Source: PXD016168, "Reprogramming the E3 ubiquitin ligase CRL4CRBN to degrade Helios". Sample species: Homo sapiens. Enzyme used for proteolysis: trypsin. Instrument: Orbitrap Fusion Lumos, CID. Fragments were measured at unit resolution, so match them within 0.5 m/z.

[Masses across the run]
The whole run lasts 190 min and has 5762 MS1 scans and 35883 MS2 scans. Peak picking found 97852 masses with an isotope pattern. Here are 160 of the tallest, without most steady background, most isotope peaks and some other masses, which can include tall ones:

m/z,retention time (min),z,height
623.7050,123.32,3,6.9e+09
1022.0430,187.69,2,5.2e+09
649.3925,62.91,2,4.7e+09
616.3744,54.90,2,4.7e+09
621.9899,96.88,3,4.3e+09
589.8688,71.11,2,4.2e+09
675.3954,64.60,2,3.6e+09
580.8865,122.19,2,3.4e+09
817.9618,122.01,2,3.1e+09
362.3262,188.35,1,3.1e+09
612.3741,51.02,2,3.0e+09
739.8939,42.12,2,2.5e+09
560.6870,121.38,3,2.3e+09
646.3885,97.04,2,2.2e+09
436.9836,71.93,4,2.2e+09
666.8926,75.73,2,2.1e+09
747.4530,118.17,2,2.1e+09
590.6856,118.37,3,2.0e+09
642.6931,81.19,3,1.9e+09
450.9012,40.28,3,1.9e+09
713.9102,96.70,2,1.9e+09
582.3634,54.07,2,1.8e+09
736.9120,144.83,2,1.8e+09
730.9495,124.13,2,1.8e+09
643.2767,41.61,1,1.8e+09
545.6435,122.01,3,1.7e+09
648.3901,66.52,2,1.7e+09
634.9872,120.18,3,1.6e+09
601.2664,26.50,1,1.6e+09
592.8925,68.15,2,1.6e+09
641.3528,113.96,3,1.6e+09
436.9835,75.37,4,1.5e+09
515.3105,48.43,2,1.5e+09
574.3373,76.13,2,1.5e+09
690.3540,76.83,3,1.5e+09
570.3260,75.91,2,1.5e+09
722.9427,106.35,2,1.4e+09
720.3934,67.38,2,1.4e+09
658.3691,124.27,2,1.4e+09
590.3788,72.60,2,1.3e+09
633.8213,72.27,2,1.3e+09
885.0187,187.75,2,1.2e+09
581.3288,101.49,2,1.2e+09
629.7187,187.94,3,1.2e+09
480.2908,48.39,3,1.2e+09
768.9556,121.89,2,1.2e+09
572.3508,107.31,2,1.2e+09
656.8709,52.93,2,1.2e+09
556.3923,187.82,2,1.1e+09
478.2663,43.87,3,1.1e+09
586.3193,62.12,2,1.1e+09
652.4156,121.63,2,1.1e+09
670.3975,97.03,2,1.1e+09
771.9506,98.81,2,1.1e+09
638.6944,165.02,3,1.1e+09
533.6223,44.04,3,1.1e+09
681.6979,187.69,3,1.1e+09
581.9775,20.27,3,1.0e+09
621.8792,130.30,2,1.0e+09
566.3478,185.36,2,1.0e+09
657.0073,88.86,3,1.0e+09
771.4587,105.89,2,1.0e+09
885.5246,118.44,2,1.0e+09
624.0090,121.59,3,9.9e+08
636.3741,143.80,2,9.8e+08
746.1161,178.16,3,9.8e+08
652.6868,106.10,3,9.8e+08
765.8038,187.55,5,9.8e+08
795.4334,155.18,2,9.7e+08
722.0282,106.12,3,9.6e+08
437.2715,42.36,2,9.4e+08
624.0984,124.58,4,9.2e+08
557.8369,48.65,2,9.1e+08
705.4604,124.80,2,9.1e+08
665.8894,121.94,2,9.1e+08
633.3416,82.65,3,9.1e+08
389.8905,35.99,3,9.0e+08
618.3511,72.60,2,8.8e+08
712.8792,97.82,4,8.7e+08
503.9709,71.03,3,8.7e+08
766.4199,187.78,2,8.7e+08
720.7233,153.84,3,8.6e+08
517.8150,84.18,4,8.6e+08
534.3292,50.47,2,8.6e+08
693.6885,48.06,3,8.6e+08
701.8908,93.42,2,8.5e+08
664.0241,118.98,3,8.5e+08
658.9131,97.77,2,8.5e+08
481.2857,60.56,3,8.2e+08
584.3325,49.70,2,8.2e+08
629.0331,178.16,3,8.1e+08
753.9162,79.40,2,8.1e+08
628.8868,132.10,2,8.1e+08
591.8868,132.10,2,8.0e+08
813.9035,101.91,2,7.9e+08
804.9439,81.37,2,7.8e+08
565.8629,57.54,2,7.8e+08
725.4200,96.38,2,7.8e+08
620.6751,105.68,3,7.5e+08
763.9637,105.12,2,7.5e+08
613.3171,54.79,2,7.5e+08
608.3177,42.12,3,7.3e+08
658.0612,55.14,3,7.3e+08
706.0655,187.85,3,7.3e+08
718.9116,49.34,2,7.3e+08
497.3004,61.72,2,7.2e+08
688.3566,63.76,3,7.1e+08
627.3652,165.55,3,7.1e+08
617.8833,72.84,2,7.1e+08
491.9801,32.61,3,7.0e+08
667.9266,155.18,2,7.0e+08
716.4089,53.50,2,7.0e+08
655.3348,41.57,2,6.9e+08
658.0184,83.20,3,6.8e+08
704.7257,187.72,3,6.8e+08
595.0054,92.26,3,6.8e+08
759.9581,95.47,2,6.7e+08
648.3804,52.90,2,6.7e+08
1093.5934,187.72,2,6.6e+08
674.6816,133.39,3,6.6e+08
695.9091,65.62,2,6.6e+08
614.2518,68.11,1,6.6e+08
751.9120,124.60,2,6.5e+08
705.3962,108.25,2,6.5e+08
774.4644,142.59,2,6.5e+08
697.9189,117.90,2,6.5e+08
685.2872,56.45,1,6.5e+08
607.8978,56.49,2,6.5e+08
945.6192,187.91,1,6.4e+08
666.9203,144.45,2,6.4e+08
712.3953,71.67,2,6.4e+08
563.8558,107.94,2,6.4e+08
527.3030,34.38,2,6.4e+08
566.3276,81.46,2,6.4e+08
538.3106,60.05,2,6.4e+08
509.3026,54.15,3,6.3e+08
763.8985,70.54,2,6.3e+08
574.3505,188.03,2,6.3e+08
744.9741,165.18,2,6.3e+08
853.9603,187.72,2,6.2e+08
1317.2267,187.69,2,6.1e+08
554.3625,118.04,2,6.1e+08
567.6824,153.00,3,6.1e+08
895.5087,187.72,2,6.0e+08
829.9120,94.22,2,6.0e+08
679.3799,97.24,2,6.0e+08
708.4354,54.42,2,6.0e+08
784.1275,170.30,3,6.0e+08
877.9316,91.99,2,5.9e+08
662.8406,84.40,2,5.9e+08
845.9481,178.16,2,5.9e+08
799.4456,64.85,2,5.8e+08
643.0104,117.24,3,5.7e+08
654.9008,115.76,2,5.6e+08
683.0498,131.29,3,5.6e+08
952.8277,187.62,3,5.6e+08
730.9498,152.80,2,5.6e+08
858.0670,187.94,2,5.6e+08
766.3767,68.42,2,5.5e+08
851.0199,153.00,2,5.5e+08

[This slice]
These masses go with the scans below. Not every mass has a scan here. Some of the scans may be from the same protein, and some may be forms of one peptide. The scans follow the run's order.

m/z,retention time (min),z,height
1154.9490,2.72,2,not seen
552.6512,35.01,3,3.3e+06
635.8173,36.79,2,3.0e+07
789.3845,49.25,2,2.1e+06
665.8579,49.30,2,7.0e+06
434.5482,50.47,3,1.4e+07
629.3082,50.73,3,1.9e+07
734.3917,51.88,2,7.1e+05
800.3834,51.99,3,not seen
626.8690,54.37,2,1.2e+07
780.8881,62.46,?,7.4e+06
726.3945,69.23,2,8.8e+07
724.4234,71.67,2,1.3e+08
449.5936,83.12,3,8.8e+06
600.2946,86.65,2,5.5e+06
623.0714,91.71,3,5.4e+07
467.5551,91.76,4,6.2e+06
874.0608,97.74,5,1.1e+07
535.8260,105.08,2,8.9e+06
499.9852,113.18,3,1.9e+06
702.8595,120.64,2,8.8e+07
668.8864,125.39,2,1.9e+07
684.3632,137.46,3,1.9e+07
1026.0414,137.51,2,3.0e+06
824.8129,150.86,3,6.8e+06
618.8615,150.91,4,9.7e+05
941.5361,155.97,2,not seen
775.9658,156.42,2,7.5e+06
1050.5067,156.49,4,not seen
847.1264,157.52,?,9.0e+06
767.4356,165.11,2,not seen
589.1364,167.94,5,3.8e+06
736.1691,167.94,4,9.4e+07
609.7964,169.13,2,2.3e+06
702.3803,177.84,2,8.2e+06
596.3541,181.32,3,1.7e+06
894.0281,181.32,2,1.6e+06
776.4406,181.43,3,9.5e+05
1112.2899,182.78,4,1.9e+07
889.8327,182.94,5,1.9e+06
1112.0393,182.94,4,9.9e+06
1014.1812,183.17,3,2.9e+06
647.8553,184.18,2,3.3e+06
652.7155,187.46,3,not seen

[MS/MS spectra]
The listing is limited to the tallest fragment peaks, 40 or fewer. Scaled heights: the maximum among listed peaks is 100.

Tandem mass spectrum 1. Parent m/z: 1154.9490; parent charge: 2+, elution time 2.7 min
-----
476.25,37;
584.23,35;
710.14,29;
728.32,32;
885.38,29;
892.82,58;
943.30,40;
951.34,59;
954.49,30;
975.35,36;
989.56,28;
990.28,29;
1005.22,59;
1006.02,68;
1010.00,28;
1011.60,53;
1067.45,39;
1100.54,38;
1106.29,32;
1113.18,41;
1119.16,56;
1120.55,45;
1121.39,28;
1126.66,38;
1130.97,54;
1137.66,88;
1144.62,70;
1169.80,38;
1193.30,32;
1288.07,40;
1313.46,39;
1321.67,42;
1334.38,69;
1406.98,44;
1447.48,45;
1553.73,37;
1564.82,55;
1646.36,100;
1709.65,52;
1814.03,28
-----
Rank 1: no peptide assigned

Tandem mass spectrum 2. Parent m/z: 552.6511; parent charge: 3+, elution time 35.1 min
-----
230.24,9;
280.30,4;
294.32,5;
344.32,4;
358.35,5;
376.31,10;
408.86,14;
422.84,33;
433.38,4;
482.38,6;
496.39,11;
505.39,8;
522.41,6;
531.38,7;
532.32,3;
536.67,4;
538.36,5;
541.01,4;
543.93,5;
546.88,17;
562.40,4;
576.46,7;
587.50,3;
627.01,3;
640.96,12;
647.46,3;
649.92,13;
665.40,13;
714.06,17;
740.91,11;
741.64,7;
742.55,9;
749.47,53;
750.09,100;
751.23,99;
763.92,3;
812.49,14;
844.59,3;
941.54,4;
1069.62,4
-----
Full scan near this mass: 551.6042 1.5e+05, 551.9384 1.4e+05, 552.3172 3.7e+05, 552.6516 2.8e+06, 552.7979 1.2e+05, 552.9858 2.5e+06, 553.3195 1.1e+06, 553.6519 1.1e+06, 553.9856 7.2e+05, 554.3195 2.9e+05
Rank 1: (tmt)-K(tmt)QEFC(cam)EK(tmt), 99%
Peak labels:
| m/z | ion |
|---|---|
| 376.31 | y1 |
| 505.39 | y2 |
| 665.40 | y3 |
| 812.49 | y4 |
| 941.54 | y5 |
| 1069.62 | y6 |
| 587.50 | b1 |
| 294.32 | b1^2 |
| 844.59 | b3 |
| 422.84 | b3^2 |
| 496.39 | b4^2 |
| 576.46 | b5^2 |
| 640.96 | b6^2 |
| 647.46 | y3-18 |
| 546.88 | parent-18^3 |

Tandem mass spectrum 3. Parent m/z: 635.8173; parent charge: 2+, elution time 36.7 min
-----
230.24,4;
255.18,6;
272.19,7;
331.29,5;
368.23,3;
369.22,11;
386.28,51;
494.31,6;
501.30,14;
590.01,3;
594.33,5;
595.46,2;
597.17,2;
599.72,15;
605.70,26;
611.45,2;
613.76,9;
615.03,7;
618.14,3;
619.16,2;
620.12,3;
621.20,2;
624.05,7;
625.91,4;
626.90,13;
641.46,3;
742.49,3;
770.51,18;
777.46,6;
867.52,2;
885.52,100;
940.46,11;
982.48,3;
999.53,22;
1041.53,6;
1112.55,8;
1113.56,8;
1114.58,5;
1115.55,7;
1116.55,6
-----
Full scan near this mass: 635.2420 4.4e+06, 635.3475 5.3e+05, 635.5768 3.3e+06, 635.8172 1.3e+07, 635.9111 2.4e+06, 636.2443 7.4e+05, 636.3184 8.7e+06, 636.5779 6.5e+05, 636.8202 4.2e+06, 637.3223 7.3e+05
Rank 1: (tmt)-TYFEDNPR, 99%
Peak labels:
| m/z | ion |
|---|---|
| 272.19 | y2 |
| 386.28 | y3 |
| 501.30 | y4 |
| 777.46 | y6 |
| 940.46 | y7 |
| 331.29 | b1 |
| 494.31 | b2 |
| 641.46 | b3 |
| 770.51 | b4 |
| 885.52 | b5 |
| 999.53 | b6 |
| 255.18 | y2-17 |
| 368.23 | y3-18 |
| 369.22 | y3-17 |
| 867.52 | b5-18 |
| 982.48 | b6-17 |
| 742.49 | a4 |
| 626.90 | parent-18^2 |

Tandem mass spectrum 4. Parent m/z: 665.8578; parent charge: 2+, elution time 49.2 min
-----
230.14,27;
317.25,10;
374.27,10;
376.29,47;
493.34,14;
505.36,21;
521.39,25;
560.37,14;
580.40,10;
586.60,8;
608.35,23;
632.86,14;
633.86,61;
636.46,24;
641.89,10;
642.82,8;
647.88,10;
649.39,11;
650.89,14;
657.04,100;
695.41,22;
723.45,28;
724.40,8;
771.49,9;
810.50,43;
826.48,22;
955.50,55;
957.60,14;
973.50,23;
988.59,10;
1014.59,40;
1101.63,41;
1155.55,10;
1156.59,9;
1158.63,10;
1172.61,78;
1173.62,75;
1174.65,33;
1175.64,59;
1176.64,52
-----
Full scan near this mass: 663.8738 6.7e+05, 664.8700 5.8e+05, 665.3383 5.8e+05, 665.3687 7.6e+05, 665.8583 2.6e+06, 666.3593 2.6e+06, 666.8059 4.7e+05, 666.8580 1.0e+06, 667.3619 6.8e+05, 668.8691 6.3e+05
Rank 1: (tmt)-SGFSSMEK(tmt), 99%
Peak labels:
| m/z | ion |
|---|---|
| 376.29 | y1 |
| 505.36 | y2 |
| 636.46 | y3 |
| 723.45 | y4 |
| 810.50 | y5 |
| 957.60 | y6 |
| 1014.59 | y7 |
| 317.25 | b1 |
| 374.27 | b2 |
| 521.39 | b3 |
| 608.35 | b4 |
| 695.41 | b5 |
| 826.48 | b6 |
| 955.50 | b7 |
| 493.34 | a3 |
| 580.40 | a4 |
| 657.04 | parent-18^2 |
| 724.40 | y4 iso1 |

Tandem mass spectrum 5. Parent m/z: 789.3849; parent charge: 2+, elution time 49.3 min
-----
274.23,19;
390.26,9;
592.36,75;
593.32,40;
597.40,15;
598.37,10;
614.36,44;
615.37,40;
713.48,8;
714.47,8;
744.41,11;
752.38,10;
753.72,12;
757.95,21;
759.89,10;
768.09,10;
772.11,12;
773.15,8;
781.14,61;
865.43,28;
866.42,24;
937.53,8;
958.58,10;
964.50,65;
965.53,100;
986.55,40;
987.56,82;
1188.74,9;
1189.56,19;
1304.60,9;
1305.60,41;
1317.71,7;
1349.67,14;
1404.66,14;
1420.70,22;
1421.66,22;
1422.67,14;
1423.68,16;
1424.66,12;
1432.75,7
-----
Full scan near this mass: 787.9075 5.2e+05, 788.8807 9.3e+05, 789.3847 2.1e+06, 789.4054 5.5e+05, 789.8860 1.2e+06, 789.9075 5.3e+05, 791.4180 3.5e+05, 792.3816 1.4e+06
Rank 1: (tmt)-C(cam)SDC(cam)LVPNEVR, 99%
Peak labels:
| m/z | ion |
|---|---|
| 274.23 | y2 |
| 614.36 | y5 |
| 713.48 | y6 |
| 986.55 | y8 |
| 1188.74 | y10 |
| 390.26 | b1 |
| 592.36 | b3 |
| 752.38 | b4 |
| 865.43 | b5 |
| 964.50 | b6 |
| 1304.60 | b9 |
| 597.40 | y5-17 |

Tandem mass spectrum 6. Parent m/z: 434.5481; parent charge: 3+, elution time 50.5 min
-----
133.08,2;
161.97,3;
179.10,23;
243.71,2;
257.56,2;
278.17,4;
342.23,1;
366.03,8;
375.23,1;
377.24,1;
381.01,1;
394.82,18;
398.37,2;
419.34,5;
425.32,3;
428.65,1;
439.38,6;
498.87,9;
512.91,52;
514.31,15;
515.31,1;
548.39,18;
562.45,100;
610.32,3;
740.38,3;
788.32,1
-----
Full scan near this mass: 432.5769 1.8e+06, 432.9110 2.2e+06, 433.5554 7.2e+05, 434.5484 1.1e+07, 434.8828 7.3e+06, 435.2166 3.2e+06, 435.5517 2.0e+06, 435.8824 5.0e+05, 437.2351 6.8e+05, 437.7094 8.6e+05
Rank 1: (tmt)-FHPEHFVC(cam), 99%
Peak labels:
| m/z | ion |
|---|---|
| 179.10 | y1 |
| 278.17 | y2 |
| 425.32 | y3 |
| 394.82 | y6^2 |
| 377.24 | b1 |
| 514.31 | b2 |
| 740.38 | b4 |
| 439.38 | b5^2 |
| 512.91 | b6^2 |
| 562.45 | b7^2 |
| 515.31 | b2 iso1 |

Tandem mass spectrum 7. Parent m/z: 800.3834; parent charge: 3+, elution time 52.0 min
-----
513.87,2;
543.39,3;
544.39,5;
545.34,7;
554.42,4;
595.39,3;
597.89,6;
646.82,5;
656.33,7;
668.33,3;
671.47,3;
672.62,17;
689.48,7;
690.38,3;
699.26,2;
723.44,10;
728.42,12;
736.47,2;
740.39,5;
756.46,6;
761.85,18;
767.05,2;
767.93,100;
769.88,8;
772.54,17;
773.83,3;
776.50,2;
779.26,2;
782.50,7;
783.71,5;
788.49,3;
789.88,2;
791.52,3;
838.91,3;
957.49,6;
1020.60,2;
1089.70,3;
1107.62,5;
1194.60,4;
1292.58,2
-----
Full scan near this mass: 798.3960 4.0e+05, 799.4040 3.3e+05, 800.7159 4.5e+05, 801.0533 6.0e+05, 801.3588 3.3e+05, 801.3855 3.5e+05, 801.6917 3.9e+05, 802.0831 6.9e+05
Rank 1: (tmt)-DLHQPSLSPAS(ph)PHSQGFER, 95%
Peak labels:
| m/z | ion |
|---|---|
| 957.49 | y8 |
| 1292.58 | y11 |
| 646.82 | y11^2 |
| 595.39 | b3 |
| 1020.60 | b7 |
| 1107.62 | b8 |
| 513.87 | y9-98^2 |
| 1194.60 | y11-98 |
| 597.89 | y11-98^2 |
| 1089.70 | b8-18 |
| 672.62 | b11-98^2 |
| 723.44 | b4 or y6 |
| 761.85 | b12-17^2 or b12-18^2 |
| 767.93 | parent-98^3 |

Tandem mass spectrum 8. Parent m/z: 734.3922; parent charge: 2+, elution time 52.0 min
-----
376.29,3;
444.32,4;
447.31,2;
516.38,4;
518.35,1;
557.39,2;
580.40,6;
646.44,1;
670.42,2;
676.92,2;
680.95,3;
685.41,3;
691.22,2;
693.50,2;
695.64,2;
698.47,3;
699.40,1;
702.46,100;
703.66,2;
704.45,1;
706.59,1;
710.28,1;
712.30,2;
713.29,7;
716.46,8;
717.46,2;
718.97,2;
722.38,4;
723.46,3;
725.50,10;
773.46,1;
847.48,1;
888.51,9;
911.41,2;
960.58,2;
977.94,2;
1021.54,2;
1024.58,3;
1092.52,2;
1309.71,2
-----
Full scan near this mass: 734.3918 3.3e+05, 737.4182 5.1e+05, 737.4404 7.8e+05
Rank 1: (tmt)-VDISEDGM(ox)K(tmt), 99%
Peak labels:
| m/z | ion |
|---|---|
| 376.29 | y1 |
| 580.40 | y3 |
| 1024.58 | y7 |
| 444.32 | b2 |
| 773.46 | b5 |
| 888.51 | b6 |
| 1092.52 | b8 |
| 725.50 | parent-18^2 |

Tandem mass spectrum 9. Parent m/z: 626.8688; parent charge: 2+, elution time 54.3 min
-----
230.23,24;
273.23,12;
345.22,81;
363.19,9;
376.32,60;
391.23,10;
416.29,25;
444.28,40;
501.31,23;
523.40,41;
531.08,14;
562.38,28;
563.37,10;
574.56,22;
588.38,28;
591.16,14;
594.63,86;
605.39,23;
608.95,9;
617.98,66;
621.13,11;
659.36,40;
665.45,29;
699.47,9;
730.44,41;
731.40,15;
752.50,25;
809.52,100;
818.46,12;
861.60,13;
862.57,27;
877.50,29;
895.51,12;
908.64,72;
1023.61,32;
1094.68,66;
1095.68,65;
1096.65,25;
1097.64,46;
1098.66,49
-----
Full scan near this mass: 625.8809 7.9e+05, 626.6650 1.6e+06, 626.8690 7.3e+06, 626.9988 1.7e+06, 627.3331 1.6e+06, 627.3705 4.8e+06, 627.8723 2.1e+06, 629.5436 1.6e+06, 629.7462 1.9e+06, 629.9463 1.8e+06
Rank 1: (tmt)-DVGSAAFK(tmt), 99%
Peak labels:
| m/z | ion |
|---|---|
| 376.32 | y1 |
| 523.40 | y2 |
| 665.45 | y4 |
| 752.50 | y5 |
| 809.52 | y6 |
| 908.64 | y7 |
| 345.22 | b1 |
| 444.28 | b2 |
| 501.31 | b3 |
| 588.38 | b4 |
| 659.36 | b5 |
| 730.44 | b6 |
| 877.50 | b7 |
| 416.29 | a2 |
| 617.98 | parent-18^2 |
| 731.40 | b6 iso1 |

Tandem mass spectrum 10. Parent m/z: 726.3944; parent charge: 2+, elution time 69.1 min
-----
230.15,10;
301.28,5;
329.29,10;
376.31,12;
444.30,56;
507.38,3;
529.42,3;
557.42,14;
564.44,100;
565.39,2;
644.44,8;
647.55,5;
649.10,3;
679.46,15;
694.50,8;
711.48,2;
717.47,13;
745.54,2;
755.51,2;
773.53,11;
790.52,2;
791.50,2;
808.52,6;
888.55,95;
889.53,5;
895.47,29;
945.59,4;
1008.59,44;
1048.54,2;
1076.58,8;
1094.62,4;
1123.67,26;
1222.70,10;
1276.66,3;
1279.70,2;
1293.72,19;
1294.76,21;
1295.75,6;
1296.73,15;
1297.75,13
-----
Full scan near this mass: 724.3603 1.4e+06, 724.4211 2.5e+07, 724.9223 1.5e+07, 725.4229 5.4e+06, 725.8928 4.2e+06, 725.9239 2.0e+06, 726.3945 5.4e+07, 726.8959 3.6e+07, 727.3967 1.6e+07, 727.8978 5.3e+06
Compared with scan 8, this peptide measures about 16.00 Da lighter. The peaks in common include that scan's b2, b5, b6 and y1. Moved by the same mass: scan 8's b8 to 1076.58, y3 to 564.44, y7 to 1008.59.
Rank 1: (tmt)-VDISEDGMK(tmt), 99%
Peak labels:
| m/z | ion |
|---|---|
| 376.31 | y1 |
| 507.38 | y2 |
| 564.44 | y3 |
| 679.46 | y4 |
| 808.52 | y5 |
| 895.47 | y6 |
| 1008.59 | y7 |
| 1123.67 | y8 |
| 329.29 | b1 |
| 444.30 | b2 |
| 557.42 | b3 |
| 644.44 | b4 |
| 773.53 | b5 |
| 888.55 | b6 |
| 945.59 | b7 |
| 1076.58 | b8 |
| 790.52 | y5-18 |
| 755.51 | b5-18 |
| 301.28 | a1 |
| 529.42 | a3 |
| 745.54 | a5 |
| 1048.54 | a8 |
| 717.47 | parent-18^2 |
| 565.39 | y3 iso1 |
| 889.53 | b6 iso1 |

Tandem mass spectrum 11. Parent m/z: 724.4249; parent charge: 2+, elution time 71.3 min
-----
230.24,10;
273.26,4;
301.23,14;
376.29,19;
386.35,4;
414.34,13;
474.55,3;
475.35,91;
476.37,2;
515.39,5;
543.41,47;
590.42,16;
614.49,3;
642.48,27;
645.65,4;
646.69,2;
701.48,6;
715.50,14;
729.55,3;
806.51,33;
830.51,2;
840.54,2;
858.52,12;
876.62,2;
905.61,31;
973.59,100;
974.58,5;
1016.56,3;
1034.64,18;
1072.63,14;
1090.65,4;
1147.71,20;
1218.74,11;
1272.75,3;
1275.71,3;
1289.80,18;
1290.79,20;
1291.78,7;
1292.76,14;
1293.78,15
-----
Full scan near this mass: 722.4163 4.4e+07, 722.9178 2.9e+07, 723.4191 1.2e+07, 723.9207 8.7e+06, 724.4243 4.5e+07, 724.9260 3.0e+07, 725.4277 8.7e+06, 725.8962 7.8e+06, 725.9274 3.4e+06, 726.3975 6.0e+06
Rank 1: (tmt)-ALEVSEDVK(tmt), 99%
Peak labels:
| m/z | ion |
|---|---|
| 376.29 | y1 |
| 475.35 | y2 |
| 590.42 | y3 |
| 806.51 | y5 |
| 905.61 | y6 |
| 1034.64 | y7 |
| 1147.71 | y8 |
| 301.23 | b1 |
| 414.34 | b2 |
| 543.41 | b3 |
| 642.48 | b4 |
| 729.55 | b5 |
| 858.52 | b6 |
| 973.59 | b7 |
| 1072.63 | b8 |
| 1016.56 | y7-18 |
| 840.54 | b6-18 |
| 273.26 | a1 |
| 386.35 | a2 |
| 515.39 | a3 |
| 614.49 | a4 |
| 830.51 | a6 |
| 715.50 | parent-18^2 |
| 476.37 | y2 iso1 |
| 974.58 | b7 iso1 |

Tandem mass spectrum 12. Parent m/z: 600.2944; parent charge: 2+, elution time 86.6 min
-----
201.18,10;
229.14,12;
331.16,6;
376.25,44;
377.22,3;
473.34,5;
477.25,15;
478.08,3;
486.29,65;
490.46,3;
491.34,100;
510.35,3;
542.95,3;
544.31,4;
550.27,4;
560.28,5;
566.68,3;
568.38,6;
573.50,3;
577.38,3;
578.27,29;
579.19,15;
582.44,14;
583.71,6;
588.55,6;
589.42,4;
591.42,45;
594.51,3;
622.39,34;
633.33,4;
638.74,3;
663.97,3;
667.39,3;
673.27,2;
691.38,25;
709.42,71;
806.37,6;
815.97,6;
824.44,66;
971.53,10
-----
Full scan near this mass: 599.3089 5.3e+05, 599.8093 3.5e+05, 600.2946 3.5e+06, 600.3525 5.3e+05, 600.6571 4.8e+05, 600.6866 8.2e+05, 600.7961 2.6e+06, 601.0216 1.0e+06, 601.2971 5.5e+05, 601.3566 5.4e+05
Rank 1: DLFDSMDK(tmt), 99%
Peak labels:
| m/z | ion |
|---|---|
| 491.34 | y2 |
| 622.39 | y3 |
| 709.42 | y4 |
| 824.44 | y5 |
| 971.53 | y6 |
| 486.29 | y6^2 |
| 542.95 | y7^2 |
| 229.14 | b2 |
| 578.27 | b5 |
| 477.25 | y6-18^2 |
| 560.28 | b5-18 |
| 201.18 | a2 |
| 550.27 | a5 |
| 376.25 | b3 or y1 |
| 691.38 | y4-18 or b6-18 |
| 591.42 | parent-18^2 |
| 579.19 | b5 iso1 |

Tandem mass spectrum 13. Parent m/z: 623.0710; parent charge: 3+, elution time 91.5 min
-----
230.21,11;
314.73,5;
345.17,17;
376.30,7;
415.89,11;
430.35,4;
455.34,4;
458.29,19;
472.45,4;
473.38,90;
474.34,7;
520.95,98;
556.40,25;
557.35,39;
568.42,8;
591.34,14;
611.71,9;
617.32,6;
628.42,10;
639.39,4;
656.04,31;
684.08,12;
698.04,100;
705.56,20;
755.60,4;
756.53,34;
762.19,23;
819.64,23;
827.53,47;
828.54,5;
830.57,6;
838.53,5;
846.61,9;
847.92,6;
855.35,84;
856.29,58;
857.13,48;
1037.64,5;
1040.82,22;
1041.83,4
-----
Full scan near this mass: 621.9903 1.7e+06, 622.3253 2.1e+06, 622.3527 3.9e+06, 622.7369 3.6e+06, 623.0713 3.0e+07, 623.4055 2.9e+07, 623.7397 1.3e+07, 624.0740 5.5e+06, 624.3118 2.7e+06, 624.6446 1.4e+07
Rank 1: (tmt)-DLVAQAPLK(tmt)PK(tmt), 99%
Peak labels:
| m/z | ion |
|---|---|
| 376.30 | y1 |
| 473.38 | y2 |
| 830.57 | y3 |
| 415.89 | y3^2 |
| 472.45 | y4^2 |
| 1040.82 | y5 |
| 520.95 | y5^2 |
| 556.40 | y6^2 |
| 656.04 | y8^2 |
| 705.56 | y9^2 |
| 762.19 | y10^2 |
| 345.17 | b1 |
| 458.29 | b2 |
| 557.35 | b3 |
| 628.42 | b4 |
| 314.73 | b4^2 |
| 756.53 | b5 |
| 827.53 | b6 |
| 1037.64 | b8 |
| 698.04 | b9^2 |
| 455.34 | y2-18 |
| 430.35 | a2 |
| 617.32 | parent-18^3 |
| 474.34 | y2 iso1 |
| 828.54 | b6 iso1 |
| 1041.83 | y5 iso1 |

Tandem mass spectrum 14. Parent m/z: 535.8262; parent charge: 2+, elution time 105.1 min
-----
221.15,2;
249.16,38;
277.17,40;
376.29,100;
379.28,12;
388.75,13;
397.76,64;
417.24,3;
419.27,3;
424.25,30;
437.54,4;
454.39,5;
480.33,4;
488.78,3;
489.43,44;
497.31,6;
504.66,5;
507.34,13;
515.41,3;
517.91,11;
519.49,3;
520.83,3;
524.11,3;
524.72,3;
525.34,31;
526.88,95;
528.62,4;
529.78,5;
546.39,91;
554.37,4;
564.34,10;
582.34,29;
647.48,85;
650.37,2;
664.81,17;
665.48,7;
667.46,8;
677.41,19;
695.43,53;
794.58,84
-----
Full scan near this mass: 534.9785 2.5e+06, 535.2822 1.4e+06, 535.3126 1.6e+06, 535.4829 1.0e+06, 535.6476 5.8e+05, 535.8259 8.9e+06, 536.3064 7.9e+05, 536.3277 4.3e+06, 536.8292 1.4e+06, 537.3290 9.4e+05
Rank 1: YLFTGLK(tmt), 99%
Peak labels:
| m/z | ion |
|---|---|
| 376.29 | y1 |
| 489.43 | y2 |
| 546.39 | y3 |
| 647.48 | y4 |
| 794.58 | y5 |
| 397.76 | y5^2 |
| 454.39 | y6^2 |
| 277.17 | b2 |
| 424.25 | b3 |
| 525.34 | b4 |
| 582.34 | b5 |
| 695.43 | b6 |
| 388.75 | y5-18^2 |
| 507.34 | b4-18 |
| 564.34 | b5-18 |
| 677.41 | b6-18 |
| 249.16 | a2 |
| 497.31 | a4 |
| 554.37 | a5 |
| 667.46 | a6 |
| 526.88 | parent-18^2 |

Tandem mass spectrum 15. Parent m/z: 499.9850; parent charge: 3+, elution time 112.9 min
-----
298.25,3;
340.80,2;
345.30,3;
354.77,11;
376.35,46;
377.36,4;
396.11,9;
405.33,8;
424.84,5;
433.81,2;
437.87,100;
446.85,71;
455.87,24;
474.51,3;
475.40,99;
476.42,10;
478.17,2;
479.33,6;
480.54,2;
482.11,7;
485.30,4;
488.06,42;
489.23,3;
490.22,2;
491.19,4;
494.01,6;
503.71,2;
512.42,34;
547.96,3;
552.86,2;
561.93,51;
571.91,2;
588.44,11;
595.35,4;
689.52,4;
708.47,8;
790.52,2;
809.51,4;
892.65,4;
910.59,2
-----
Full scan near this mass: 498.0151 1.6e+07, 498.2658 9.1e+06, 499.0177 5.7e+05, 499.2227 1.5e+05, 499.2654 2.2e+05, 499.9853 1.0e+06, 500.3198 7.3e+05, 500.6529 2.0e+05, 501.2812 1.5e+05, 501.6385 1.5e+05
Rank 1: (tmt)-HDLLTTLVK(tmt), 99%
Peak labels:
| m/z | ion |
|---|---|
| 376.35 | y1 |
| 475.40 | y2 |
| 588.44 | y3 |
| 689.52 | y4 |
| 345.30 | y4^2 |
| 790.52 | y5 |
| 396.11 | y5^2 |
| 595.35 | b3 |
| 298.25 | b3^2 |
| 708.47 | b4 |
| 354.77 | b4^2 |
| 809.51 | b5 |
| 405.33 | b5^2 |
| 910.59 | b6 |
| 455.87 | b6^2 |
| 512.42 | b7^2 |
| 561.93 | b8^2 |
| 446.85 | b6-18^2 |
| 552.86 | b8-18^2 |
| 377.36 | y1 iso1 |
| 476.42 | y2 iso1 |

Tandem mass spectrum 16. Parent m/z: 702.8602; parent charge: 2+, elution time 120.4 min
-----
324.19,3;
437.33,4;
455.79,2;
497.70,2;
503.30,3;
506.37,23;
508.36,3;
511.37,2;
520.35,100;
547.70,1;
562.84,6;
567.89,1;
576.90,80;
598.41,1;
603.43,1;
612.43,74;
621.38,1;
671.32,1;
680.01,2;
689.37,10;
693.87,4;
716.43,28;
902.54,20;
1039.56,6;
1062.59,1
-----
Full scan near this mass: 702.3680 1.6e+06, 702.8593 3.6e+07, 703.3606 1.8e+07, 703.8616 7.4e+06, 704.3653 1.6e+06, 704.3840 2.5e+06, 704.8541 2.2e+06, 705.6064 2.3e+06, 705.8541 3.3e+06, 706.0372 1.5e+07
Rank 1: (tmt)-LSGGGDWHIAY, 99%
Peak labels:
| m/z | ion |
|---|---|
| 503.30 | y4 |
| 689.37 | y5 |
| 716.43 | b6 |
| 902.54 | b7 |
| 1039.56 | b8 |
| 520.35 | b8^2 |
| 576.90 | b9^2 |
| 612.43 | b10^2 |
| 693.87 | parent-18^2 |

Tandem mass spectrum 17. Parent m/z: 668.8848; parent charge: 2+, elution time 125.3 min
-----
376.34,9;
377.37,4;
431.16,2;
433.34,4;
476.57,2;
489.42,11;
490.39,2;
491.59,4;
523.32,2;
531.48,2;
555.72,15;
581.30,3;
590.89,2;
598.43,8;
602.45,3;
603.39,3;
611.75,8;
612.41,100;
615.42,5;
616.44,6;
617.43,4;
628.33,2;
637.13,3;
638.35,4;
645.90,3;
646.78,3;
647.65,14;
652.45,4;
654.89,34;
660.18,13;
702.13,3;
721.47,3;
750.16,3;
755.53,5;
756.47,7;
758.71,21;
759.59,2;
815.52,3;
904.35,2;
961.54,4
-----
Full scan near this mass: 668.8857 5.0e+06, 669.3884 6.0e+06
Rank 1: not identified

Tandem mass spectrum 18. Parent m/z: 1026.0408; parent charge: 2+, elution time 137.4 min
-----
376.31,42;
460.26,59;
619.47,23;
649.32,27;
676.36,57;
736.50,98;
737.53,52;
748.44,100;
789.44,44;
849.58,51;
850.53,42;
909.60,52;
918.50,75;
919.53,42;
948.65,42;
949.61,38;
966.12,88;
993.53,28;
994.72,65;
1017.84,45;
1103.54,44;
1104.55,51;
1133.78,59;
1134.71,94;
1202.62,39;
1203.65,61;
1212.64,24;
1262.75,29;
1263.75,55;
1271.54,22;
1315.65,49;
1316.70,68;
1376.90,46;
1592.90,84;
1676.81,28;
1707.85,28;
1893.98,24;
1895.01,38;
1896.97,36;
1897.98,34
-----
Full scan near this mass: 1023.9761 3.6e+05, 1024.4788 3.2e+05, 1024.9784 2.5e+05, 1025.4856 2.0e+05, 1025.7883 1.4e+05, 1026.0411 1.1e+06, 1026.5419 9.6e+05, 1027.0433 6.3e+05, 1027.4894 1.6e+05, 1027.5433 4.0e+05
Rank 1: (tmt)-DDSELEGQVISC(cam)LK(tmt), 99%
Peak labels:
| m/z | ion |
|---|---|
| 376.31 | y1 |
| 649.32 | y3 |
| 736.50 | y4 |
| 849.58 | y5 |
| 948.65 | y6 |
| 1133.78 | y8 |
| 1262.75 | y9 |
| 460.26 | b2 |
| 676.36 | b4 |
| 789.44 | b5 |
| 918.50 | b6 |
| 1103.54 | b8 |
| 1202.62 | b9 |
| 1315.65 | b10 |
| 737.53 | y4 iso1 |
| 919.53 | b6 iso1 |

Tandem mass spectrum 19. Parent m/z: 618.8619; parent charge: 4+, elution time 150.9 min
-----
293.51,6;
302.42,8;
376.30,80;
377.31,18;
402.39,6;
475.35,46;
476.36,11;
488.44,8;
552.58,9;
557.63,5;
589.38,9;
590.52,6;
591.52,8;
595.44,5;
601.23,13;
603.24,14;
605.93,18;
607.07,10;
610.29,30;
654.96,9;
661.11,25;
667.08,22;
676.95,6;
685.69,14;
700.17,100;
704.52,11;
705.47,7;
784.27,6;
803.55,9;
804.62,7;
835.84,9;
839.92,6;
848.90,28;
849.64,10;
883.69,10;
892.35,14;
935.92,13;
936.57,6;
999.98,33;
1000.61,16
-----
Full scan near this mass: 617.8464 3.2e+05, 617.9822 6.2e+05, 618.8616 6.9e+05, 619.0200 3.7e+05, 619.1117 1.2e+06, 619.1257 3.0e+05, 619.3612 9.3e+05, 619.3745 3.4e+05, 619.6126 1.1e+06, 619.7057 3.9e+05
Rank 1: (tmt)-LTLFVN(deam)GQPRPLESSQVK(tmt), 95%
Peak labels:
| m/z | ion |
|---|---|
| 376.30 | y1 |
| 475.35 | y2 |
| 302.42 | y3^2 |
| 685.69 | y10^2 |
| 835.84 | y13^2 |
| 704.52 | b4 |
| 803.55 | b5 |
| 402.39 | b5^2 |
| 488.44 | b7^2 |
| 552.58 | b8^2 |
| 601.23 | b9^2 |
| 784.27 | b12^2 |
| 848.90 | b13^2 |
| 892.35 | b14^2 |
| 935.92 | b15^2 |
| 999.98 | b16^2 |
| 377.31 | y1 iso1 |
| 476.36 | y2 iso1 |
| 705.47 | b4 iso1 |

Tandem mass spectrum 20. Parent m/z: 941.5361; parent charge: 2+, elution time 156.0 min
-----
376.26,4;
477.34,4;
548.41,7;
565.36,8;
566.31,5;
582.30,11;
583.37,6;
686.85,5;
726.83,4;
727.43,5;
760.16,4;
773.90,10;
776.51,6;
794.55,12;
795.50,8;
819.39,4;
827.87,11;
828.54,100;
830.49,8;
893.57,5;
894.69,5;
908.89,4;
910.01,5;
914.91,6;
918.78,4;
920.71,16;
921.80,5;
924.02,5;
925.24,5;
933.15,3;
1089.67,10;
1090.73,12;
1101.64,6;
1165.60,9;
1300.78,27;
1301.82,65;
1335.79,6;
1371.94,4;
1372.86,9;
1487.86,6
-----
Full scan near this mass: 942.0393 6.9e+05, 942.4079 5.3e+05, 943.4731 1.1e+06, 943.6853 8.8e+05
Rank 1: LNPADAPNPVVFVATK(tmt), 99%
Peak labels:
| m/z | ion |
|---|---|
| 376.26 | y1 |
| 477.34 | y2 |
| 548.41 | y3 |
| 794.55 | y5 |
| 893.57 | y6 |
| 1089.67 | y8 |
| 1300.78 | y10 |
| 1371.94 | y11 |
| 827.87 | y14^2 |
| 582.30 | b6 |
| 565.36 | b6-17 |
| 795.50 | y5 iso1 |

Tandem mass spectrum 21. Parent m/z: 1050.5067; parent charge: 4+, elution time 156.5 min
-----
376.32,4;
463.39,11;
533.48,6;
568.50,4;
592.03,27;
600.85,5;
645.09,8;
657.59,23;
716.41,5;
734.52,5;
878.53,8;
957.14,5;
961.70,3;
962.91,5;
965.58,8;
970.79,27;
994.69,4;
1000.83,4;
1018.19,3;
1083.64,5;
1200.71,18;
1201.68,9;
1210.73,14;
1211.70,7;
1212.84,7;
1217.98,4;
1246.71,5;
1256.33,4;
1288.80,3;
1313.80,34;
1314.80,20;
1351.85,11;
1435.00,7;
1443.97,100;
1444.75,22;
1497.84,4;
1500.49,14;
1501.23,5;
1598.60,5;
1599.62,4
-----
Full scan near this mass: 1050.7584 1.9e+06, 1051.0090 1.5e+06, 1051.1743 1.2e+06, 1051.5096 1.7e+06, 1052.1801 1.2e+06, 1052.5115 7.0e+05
Rank 1: (tmt)-LPQSGSQSSVIPSPPEDDEEEDNDEPLLSGSGDVSK(tmt), 90%
Peak labels:
| m/z | ion |
|---|---|
| 376.32 | y1 |
| 463.39 | y2 |
| 734.52 | y5 |
| 878.53 | y7 |
| 965.58 | y8 |
| 1288.80 | y11 |
| 645.09 | y11^2 |
| 1351.85 | y23^2 |
| 1443.97 | y25^2 |
| 1500.49 | y26^2 |
| 568.50 | b3 |
| 1200.71 | b10 |
| 600.85 | b10^2 |
| 1313.80 | b11 |
| 657.59 | b11^2 |
| 1497.84 | b13 |
| 716.41 | y5-18 |
| 1083.64 | b9-18 |
| 1210.73 | b21-18^2 |
| 1201.68 | b10 iso1 |
| 1314.80 | b11 iso1 |

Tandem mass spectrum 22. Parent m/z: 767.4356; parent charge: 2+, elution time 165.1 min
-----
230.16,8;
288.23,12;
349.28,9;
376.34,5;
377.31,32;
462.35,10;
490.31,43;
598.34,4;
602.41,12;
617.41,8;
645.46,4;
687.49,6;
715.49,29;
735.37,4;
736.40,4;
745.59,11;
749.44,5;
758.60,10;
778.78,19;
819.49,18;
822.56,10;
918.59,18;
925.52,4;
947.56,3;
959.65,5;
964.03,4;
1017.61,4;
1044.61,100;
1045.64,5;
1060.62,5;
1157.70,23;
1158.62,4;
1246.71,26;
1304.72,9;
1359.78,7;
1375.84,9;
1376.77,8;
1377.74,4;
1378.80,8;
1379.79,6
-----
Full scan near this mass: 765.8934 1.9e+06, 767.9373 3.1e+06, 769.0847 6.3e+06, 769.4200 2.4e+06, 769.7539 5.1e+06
Rank 1: (tmt)-FLPQPFTGEIR, 99%
Peak labels:
| m/z | ion |
|---|---|
| 288.23 | y2 |
| 819.49 | y7 |
| 947.56 | y8 |
| 1044.61 | y9 |
| 1157.70 | y10 |
| 377.31 | b1 |
| 490.31 | b2 |
| 715.49 | b4 |
| 959.65 | b6 |
| 1060.62 | b7 |
| 1246.71 | b9 |
| 1359.78 | b10 |
| 349.28 | a1 |
| 462.35 | a2 |
| 687.49 | a4 |
| 758.60 | parent-18^2 |
| 1045.64 | y9 iso1 |
| 1158.62 | y10 iso1 |

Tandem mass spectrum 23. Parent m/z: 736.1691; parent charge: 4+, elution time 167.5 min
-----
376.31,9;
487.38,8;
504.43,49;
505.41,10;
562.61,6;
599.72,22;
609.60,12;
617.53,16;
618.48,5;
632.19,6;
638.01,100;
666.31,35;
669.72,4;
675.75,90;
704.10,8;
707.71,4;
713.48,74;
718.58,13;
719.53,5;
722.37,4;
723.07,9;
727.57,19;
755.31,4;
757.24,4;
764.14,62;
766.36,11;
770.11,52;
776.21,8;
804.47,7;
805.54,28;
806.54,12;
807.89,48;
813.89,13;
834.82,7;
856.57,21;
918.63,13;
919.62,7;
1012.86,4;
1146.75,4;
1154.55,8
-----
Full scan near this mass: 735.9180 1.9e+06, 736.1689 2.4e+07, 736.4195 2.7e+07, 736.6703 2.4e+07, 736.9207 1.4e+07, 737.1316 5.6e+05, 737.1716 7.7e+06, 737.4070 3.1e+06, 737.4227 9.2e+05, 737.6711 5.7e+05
Rank 1: (tmt)-YRPQTLNDLISHQDILSTIQK(tmt), 99%
Peak labels:
| m/z | ion |
|---|---|
| 376.31 | y1 |
| 504.43 | y2 |
| 617.53 | y3 |
| 718.58 | y4 |
| 805.54 | y5 |
| 918.63 | y6 |
| 1146.75 | y8 |
| 609.60 | b8^2 |
| 666.31 | b9^2 |
| 722.37 | b10^2 |
| 599.72 | b13^3 |
| 1012.86 | b15^2 |
| 675.75 | b15^3 |
| 776.21 | b18^3 |
| 813.89 | b19^3 |
| 856.57 | b20^3 |
| 487.38 | y2-17 |
| 638.01 | b14^3 or y9^2 |
| 713.48 | b16^3 or b10-18^2 |
| 766.36 | y18^3 or b11^2 |
| 505.41 | y2 iso1 |
| 719.53 | y4 iso1 |
| 919.62 | y6 iso1 |

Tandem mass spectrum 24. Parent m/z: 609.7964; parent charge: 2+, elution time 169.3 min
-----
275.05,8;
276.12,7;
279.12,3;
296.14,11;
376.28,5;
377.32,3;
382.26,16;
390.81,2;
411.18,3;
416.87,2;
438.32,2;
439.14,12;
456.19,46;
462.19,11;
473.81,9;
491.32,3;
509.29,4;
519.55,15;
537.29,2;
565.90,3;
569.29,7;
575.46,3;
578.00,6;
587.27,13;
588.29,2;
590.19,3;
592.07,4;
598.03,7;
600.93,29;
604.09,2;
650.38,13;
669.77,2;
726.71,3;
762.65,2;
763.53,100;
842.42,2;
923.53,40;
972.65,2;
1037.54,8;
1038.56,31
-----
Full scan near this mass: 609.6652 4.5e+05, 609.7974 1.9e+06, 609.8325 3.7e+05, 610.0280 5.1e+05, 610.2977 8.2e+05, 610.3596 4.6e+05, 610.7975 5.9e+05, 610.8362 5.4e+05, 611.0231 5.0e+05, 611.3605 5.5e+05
Rank 1: (tmt)-FC(cam)LIC(cam)NY, 99%
Peak labels:
| m/z | ion |
|---|---|
| 296.14 | y2 |
| 456.19 | y3 |
| 569.29 | y4 |
| 842.42 | y6 |
| 377.32 | b1 |
| 537.29 | b2 |
| 650.38 | b3 |
| 763.53 | b4 |
| 923.53 | b5 |
| 1037.54 | b6 |
| 279.12 | y2-17 |
| 439.14 | y3-17 |
| 509.29 | a2 |
| 600.93 | parent-18^2 |

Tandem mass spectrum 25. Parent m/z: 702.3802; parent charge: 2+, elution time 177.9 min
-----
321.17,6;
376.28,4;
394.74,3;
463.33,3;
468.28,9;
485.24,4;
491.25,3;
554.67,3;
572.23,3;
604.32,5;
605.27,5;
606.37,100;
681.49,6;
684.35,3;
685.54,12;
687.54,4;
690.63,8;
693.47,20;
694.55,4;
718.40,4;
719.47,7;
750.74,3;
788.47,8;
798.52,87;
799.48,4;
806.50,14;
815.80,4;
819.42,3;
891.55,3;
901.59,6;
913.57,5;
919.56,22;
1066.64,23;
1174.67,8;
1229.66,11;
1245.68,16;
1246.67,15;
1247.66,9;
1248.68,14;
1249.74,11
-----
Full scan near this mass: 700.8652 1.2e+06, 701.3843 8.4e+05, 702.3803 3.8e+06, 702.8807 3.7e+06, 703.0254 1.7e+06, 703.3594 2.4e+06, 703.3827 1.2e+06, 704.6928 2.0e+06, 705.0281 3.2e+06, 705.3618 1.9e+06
Rank 1: (tmt)-GGFDISLFYR, 99%
Peak labels:
| m/z | ion |
|---|---|
| 485.24 | y3 |
| 685.54 | y5 |
| 798.52 | y6 |
| 913.57 | y7 |
| 491.25 | b3 |
| 606.37 | b4 |
| 719.47 | b5 |
| 806.50 | b6 |
| 919.56 | b7 |
| 1066.64 | b8 |
| 1229.66 | b9 |
| 321.17 | y2-17 |
| 468.28 | y3-17 |
| 788.47 | b6-18 |
| 901.59 | b7-18 |
| 463.33 | a3 |
| 891.55 | a7 |
| 693.47 | parent-18^2 |
| 799.48 | y6 iso1 |

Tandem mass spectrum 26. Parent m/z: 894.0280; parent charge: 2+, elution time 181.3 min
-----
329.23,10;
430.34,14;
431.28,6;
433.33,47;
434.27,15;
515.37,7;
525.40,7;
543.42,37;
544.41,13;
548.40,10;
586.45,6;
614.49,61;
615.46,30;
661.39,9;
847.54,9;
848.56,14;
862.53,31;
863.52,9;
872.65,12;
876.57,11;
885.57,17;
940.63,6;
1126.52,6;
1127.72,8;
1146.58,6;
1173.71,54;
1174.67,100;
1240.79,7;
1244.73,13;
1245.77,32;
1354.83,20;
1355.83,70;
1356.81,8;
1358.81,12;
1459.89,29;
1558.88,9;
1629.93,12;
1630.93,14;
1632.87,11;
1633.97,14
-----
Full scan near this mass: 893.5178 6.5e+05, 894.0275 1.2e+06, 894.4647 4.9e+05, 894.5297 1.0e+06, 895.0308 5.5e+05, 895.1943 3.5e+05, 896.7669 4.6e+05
Rank 1: (tmt)-VTLAPTQWLDGK(tmt), 99%
Peak labels:
| m/z | ion |
|---|---|
| 433.33 | y2 |
| 548.40 | y3 |
| 661.39 | y4 |
| 847.54 | y5 |
| 1173.71 | y8 |
| 1244.73 | y9 |
| 329.23 | b1 |
| 430.34 | b2 |
| 543.42 | b3 |
| 614.49 | b4 |
| 940.63 | b7 |
| 1126.52 | b8 |
| 1354.83 | b10 |
| 525.40 | b3-18 |
| 515.37 | a3 |
| 586.45 | a4 |
| 434.27 | y2 iso1 |
| 544.41 | b3 iso1 |
| 615.46 | b4 iso1 |

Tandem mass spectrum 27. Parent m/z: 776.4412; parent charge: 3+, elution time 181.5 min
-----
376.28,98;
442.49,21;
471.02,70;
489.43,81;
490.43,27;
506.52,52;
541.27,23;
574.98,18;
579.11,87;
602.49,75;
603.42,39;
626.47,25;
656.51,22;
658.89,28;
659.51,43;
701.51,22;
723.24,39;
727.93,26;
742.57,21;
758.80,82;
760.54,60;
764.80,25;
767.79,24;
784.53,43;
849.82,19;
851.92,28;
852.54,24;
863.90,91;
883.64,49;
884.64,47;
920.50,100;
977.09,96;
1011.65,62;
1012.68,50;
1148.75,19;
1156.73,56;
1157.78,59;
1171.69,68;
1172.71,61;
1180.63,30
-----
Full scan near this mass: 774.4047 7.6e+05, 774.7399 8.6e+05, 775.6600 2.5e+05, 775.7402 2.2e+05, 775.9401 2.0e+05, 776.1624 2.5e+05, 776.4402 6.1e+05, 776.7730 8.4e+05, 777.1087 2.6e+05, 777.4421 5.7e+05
Rank 1: (tmt)-IEALQVGAC(cam)PDQDVLLK(tmt), 99%
Peak labels:
| m/z | ion |
|---|---|
| 376.28 | y1 |
| 489.43 | y2 |
| 602.49 | y3 |
| 701.51 | y4 |
| 1156.73 | y8 |
| 579.11 | y8^2 |
| 658.89 | y9^2 |
| 723.24 | y11^2 |
| 656.51 | b4 |
| 784.53 | b5 |
| 883.64 | b6 |
| 442.49 | b6^2 |
| 1011.65 | b8 |
| 506.52 | b8^2 |
| 1171.69 | b9 |
| 863.90 | b14^2 |
| 490.43 | y2 iso1 |
| 603.42 | y3 iso1 |
| 1012.68 | b8 iso1 |
| 1172.71 | b9 iso1 |

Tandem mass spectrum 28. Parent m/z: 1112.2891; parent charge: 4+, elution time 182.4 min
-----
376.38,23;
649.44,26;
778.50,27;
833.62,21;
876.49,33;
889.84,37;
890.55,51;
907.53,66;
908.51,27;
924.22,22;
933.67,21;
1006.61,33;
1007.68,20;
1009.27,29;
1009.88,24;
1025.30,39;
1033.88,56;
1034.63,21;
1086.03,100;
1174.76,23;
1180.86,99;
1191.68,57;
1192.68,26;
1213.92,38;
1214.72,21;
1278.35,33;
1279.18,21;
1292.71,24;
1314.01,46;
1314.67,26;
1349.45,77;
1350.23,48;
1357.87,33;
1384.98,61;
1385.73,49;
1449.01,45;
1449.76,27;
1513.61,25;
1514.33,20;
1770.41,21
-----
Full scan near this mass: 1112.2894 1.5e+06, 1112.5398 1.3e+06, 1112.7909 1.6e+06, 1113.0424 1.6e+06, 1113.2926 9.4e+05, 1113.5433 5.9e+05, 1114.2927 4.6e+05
Rank 1: (tmt)-LDPQLQLHC(cam)SDEISSLC(cam)AEEAAAQEQTGQVEEC(cam)LK(tmt) via the M+1 peak, 75%; alternatively (tmt)-LDPQ(deam)LQLHC(cam)SDEISSLC(cam)AEEAAAQEQTGQVEEC(cam)LK(tmt), 5%
Peak labels (top candidate):
| m/z | ion |
|---|---|
| 376.38 | y1 |
| 649.44 | y3 |
| 778.50 | y4 |
| 907.53 | y5 |
| 1006.61 | y6 |
| 1191.68 | y8 |
| 1292.71 | y9 |
| 1174.76 | b8 |
| 833.62 | b12^2 |
| 889.84 | b13^2 |
| 933.67 | b14^2 |
| 1033.88 | b16^2 |
| 1213.92 | b19^2 |
| 1278.35 | b20^2 |
| 1314.01 | b21^2 |
| 1349.45 | b22^2 |
| 1384.98 | b23^2 |
| 1449.01 | b24^2 |
| 1513.61 | b25^2 |
| 908.51 | y5 iso1 |
| 1007.68 | y6 iso1 |
| 1192.68 | y8 iso1 |

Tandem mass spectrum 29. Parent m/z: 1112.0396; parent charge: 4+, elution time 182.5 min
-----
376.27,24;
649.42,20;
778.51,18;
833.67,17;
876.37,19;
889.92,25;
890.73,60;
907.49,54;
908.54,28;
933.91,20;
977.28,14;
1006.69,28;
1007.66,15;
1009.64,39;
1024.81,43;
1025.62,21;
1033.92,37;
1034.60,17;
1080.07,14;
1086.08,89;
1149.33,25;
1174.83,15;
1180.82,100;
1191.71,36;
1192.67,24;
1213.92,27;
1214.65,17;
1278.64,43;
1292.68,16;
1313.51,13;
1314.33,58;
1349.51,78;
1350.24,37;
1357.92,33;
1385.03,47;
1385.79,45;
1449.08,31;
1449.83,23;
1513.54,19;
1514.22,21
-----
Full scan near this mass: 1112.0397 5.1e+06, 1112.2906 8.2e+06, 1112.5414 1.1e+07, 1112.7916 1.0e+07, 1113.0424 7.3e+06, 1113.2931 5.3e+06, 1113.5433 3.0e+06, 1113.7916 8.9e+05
Rank 1: (tmt)-LDPQLQLHC(cam)SDEISSLC(cam)AEEAAAQEQTGQVEEC(cam)LK(tmt), 99%
Peak labels:
| m/z | ion |
|---|---|
| 376.27 | y1 |
| 649.42 | y3 |
| 778.51 | y4 |
| 907.49 | y5 |
| 1006.69 | y6 |
| 1191.71 | y8 |
| 1292.68 | y9 |
| 833.67 | b12^2 |
| 889.92 | b13^2 |
| 933.91 | b14^2 |
| 977.28 | b15^2 |
| 1033.92 | b16^2 |
| 1149.33 | b18^2 |
| 1213.92 | b19^2 |
| 1313.51 | b21^2 |
| 1349.51 | b22^2 |
| 1385.03 | b23^2 |
| 1449.08 | b24^2 |
| 1513.54 | b25^2 |
| 1174.83 | b8 or y29^3 |
| 908.54 | y5 iso1 |
| 1007.66 | y6 iso1 |
| 1192.67 | y8 iso1 |

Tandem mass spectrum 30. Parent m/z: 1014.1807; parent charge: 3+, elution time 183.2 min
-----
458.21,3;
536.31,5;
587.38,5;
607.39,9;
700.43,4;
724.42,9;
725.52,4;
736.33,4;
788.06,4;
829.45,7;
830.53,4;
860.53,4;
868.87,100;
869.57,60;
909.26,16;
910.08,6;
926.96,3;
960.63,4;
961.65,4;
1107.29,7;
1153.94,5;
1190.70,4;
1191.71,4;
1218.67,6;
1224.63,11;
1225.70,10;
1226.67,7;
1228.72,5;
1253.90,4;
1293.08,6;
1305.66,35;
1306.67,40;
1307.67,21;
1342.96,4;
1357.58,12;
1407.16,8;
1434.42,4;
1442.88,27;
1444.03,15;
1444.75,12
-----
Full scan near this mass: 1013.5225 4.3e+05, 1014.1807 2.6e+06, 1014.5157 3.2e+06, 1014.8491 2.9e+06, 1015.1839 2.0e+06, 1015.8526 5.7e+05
Rank 1: (tmt)-VEELEMTEDIRLEPDLYEAC(cam)K(tmt), 99%
Peak labels:
| m/z | ion |
|---|---|
| 536.31 | y2 |
| 607.39 | y3 |
| 736.33 | y4 |
| 1224.63 | y8 |
| 868.87 | y12^2 |
| 458.21 | b2 |
| 587.38 | b3 |
| 700.43 | b4 |
| 829.45 | b5 |
| 960.63 | b6 |
| 1190.70 | b8 |
| 1305.66 | b9 |
| 788.06 | b11^2 |
| 909.26 | b13^2 |
| 1218.67 | y18-18^2 |
| 830.53 | b5 iso1 |
| 1191.71 | b8 iso1 |
| 1225.70 | y8 iso1 |

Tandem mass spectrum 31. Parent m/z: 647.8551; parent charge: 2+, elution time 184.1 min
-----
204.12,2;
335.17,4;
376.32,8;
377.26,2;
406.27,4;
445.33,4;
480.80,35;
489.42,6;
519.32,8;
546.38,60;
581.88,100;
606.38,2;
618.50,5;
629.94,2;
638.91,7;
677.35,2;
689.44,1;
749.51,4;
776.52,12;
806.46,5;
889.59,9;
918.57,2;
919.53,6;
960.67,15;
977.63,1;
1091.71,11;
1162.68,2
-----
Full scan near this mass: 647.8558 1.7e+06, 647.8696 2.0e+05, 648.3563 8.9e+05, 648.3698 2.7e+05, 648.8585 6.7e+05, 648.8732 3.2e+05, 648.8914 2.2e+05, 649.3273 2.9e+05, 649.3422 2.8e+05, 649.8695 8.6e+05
Rank 1: (tmt)-FTGAGILAMAN, 99%
Peak labels:
| m/z | ion |
|---|---|
| 204.12 | y2 |
| 335.17 | y3 |
| 406.27 | y4 |
| 519.32 | y5 |
| 689.44 | y7 |
| 918.57 | y10 |
| 606.38 | b4 |
| 776.52 | b6 |
| 889.59 | b7 |
| 960.67 | b8 |
| 1091.71 | b9 |
| 1162.68 | b10 |
| 638.91 | parent-18^2 |

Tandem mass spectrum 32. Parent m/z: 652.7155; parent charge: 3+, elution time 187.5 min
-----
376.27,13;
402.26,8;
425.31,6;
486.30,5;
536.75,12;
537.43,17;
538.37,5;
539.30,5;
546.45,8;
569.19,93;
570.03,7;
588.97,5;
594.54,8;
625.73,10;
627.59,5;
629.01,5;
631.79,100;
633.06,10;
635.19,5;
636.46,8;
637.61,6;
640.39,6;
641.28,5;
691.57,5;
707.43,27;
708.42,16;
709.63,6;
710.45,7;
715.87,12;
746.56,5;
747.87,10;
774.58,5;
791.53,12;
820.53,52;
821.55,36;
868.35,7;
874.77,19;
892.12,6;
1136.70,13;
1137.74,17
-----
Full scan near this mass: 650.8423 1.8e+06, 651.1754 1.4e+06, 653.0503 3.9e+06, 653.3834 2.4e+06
Rank 1: (tmt)-TAAYAIPM(ox)LQLLLHR, 99%
Peak labels:
| m/z | ion |
|---|---|
| 425.31 | y3 |
| 1136.70 | y9 |
| 569.19 | y9^2 |
| 625.73 | y10^2 |
| 402.26 | b2 |
| 636.46 | b4 |
| 707.43 | b5 |
| 820.53 | b6 |
| 708.42 | b5 iso1 |

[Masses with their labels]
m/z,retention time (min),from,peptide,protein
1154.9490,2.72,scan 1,unknown,-
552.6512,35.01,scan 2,(tmt)-K(tmt)QEFC(cam)EK(tmt),SACS
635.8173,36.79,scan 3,(tmt)-TYFEDNPR,DDX56
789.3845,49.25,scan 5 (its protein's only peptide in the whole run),(tmt)-C(cam)SDC(cam)LVPNEVR,ZFYVE9 (rests on one peptide)
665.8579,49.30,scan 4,(tmt)-SGFSSMEK(tmt),SACS
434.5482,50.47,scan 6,(tmt)-FHPEHFVC(cam),LPXN (or a close relative)
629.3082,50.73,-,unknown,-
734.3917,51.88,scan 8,(tmt)-VDISEDGM(ox)K(tmt),RFC5
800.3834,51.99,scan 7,(tmt)-DLHQPSLSPAS(ph)PHSQGFER,OSBPL8
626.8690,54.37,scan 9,(tmt)-DVGSAAFK(tmt),SACS
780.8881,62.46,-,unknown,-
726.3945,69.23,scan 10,(tmt)-VDISEDGMK(tmt),RFC5
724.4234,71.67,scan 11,(tmt)-ALEVSEDVK(tmt),MAGED2
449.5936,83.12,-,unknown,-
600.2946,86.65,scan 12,DLFDSMDK(tmt),USP14
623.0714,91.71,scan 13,(tmt)-DLVAQAPLK(tmt)PK(tmt),MTA2
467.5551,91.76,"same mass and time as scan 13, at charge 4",(tmt)-DLVAQAPLK(tmt)PK(tmt),MTA2
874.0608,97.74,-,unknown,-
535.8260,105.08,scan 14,YLFTGLK(tmt),USP14
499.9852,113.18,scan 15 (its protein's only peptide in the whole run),(tmt)-HDLLTTLVK(tmt),CEP95 (rests on one peptide)
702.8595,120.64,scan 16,(tmt)-LSGGGDWHIAY,USP14
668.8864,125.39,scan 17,unknown,-
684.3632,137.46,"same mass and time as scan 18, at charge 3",(tmt)-DDSELEGQVISC(cam)LK(tmt),GLG1
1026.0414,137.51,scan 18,(tmt)-DDSELEGQVISC(cam)LK(tmt),GLG1
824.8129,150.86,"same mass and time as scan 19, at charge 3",(tmt)-LTLFVN(deam)GQPRPLESSQVK(tmt),TFG
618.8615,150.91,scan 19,(tmt)-LTLFVN(deam)GQPRPLESSQVK(tmt),TFG
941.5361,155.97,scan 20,LNPADAPNPVVFVATK(tmt),MTA2
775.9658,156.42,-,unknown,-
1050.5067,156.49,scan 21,(tmt)-LPQSGSQSSVIPSPPEDDEEEDNDEPLLSGSGDVSK(tmt),RABGAP1
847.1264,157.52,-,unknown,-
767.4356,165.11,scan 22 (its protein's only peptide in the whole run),(tmt)-FLPQPFTGEIR,NAAA (rests on one peptide)
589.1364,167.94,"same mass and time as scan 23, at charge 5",(tmt)-YRPQTLNDLISHQDILSTIQK(tmt),RFC5
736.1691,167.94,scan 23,(tmt)-YRPQTLNDLISHQDILSTIQK(tmt),RFC5
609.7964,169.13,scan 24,(tmt)-FC(cam)LIC(cam)NY,RFC5 (or a close relative)
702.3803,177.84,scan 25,(tmt)-GGFDISLFYR,XRCC6
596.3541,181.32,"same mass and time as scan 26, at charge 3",(tmt)-VTLAPTQWLDGK(tmt),PPIL1
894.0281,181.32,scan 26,(tmt)-VTLAPTQWLDGK(tmt),PPIL1
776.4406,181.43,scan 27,(tmt)-IEALQVGAC(cam)PDQDVLLK(tmt),SACS
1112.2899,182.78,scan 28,(tmt)-LDPQLQLHC(cam)SDEISSLC(cam)AEEAAAQEQTGQVEEC(cam)LK(tmt) via the M+1 peak (uncertain),"GLG1, if the peptide is right"
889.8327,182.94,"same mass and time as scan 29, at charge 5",(tmt)-LDPQLQLHC(cam)SDEISSLC(cam)AEEAAAQEQTGQVEEC(cam)LK(tmt),GLG1
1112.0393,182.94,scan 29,(tmt)-LDPQLQLHC(cam)SDEISSLC(cam)AEEAAAQEQTGQVEEC(cam)LK(tmt),GLG1
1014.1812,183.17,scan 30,(tmt)-VEELEMTEDIRLEPDLYEAC(cam)K(tmt),GLG1
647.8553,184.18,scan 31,(tmt)-FTGAGILAMAN,PPIL1
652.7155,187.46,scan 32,(tmt)-TAAYAIPM(ox)LQLLLHR,DDX56

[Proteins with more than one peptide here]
- Scans 2, 4, 9 and 27: 4 peptides of Sacsin (SACS, Q9NZJ4). These scans cover residues 1110-1126, 2003-2010, 2440-2446 and 2824-2831 of its 4579 residues.
- Scans 3 and 32: 2 peptides of Probable ATP-dependent RNA helicase DDX56 (DDX56, Q9NY93). These scans cover residues 58-72 and 462-469 of its 547 residues.
- Scans 8, 10, 23 and 24: 3 peptides of Replication factor C subunit 5 (RFC5, P40937). These scans cover residues 26-46, 151-157 and 195-203 of its 340 residues. 1 of the peptides could also come from a close relative.
- Scans 12, 14 and 16: 3 peptides of Ubiquitin carboxyl-terminal hydrolase 14 (USP14, P54578). These scans cover residues 158-165, 285-291 and 466-476 of its 494 residues.
- Scans 13 and 20: 2 peptides of Metastasis-associated protein MTA2 (MTA2, O94776). These scans cover residues 523-533 and 596-611 of its 668 residues.
- Scans 18, 29 and 30: 3 peptides of Golgi apparatus protein 1 (GLG1, Q92896). These scans cover residues 807-827, 959-972 and 1001-1035 of its 1179 residues. Scan 28 may belong here too.
- Scans 26 and 31: 2 peptides of Peptidyl-prolyl cis-trans isomerase-like 1 (PPIL1, Q9Y3C6). These scans cover residues 92-102 and 114-125 of its 166 residues.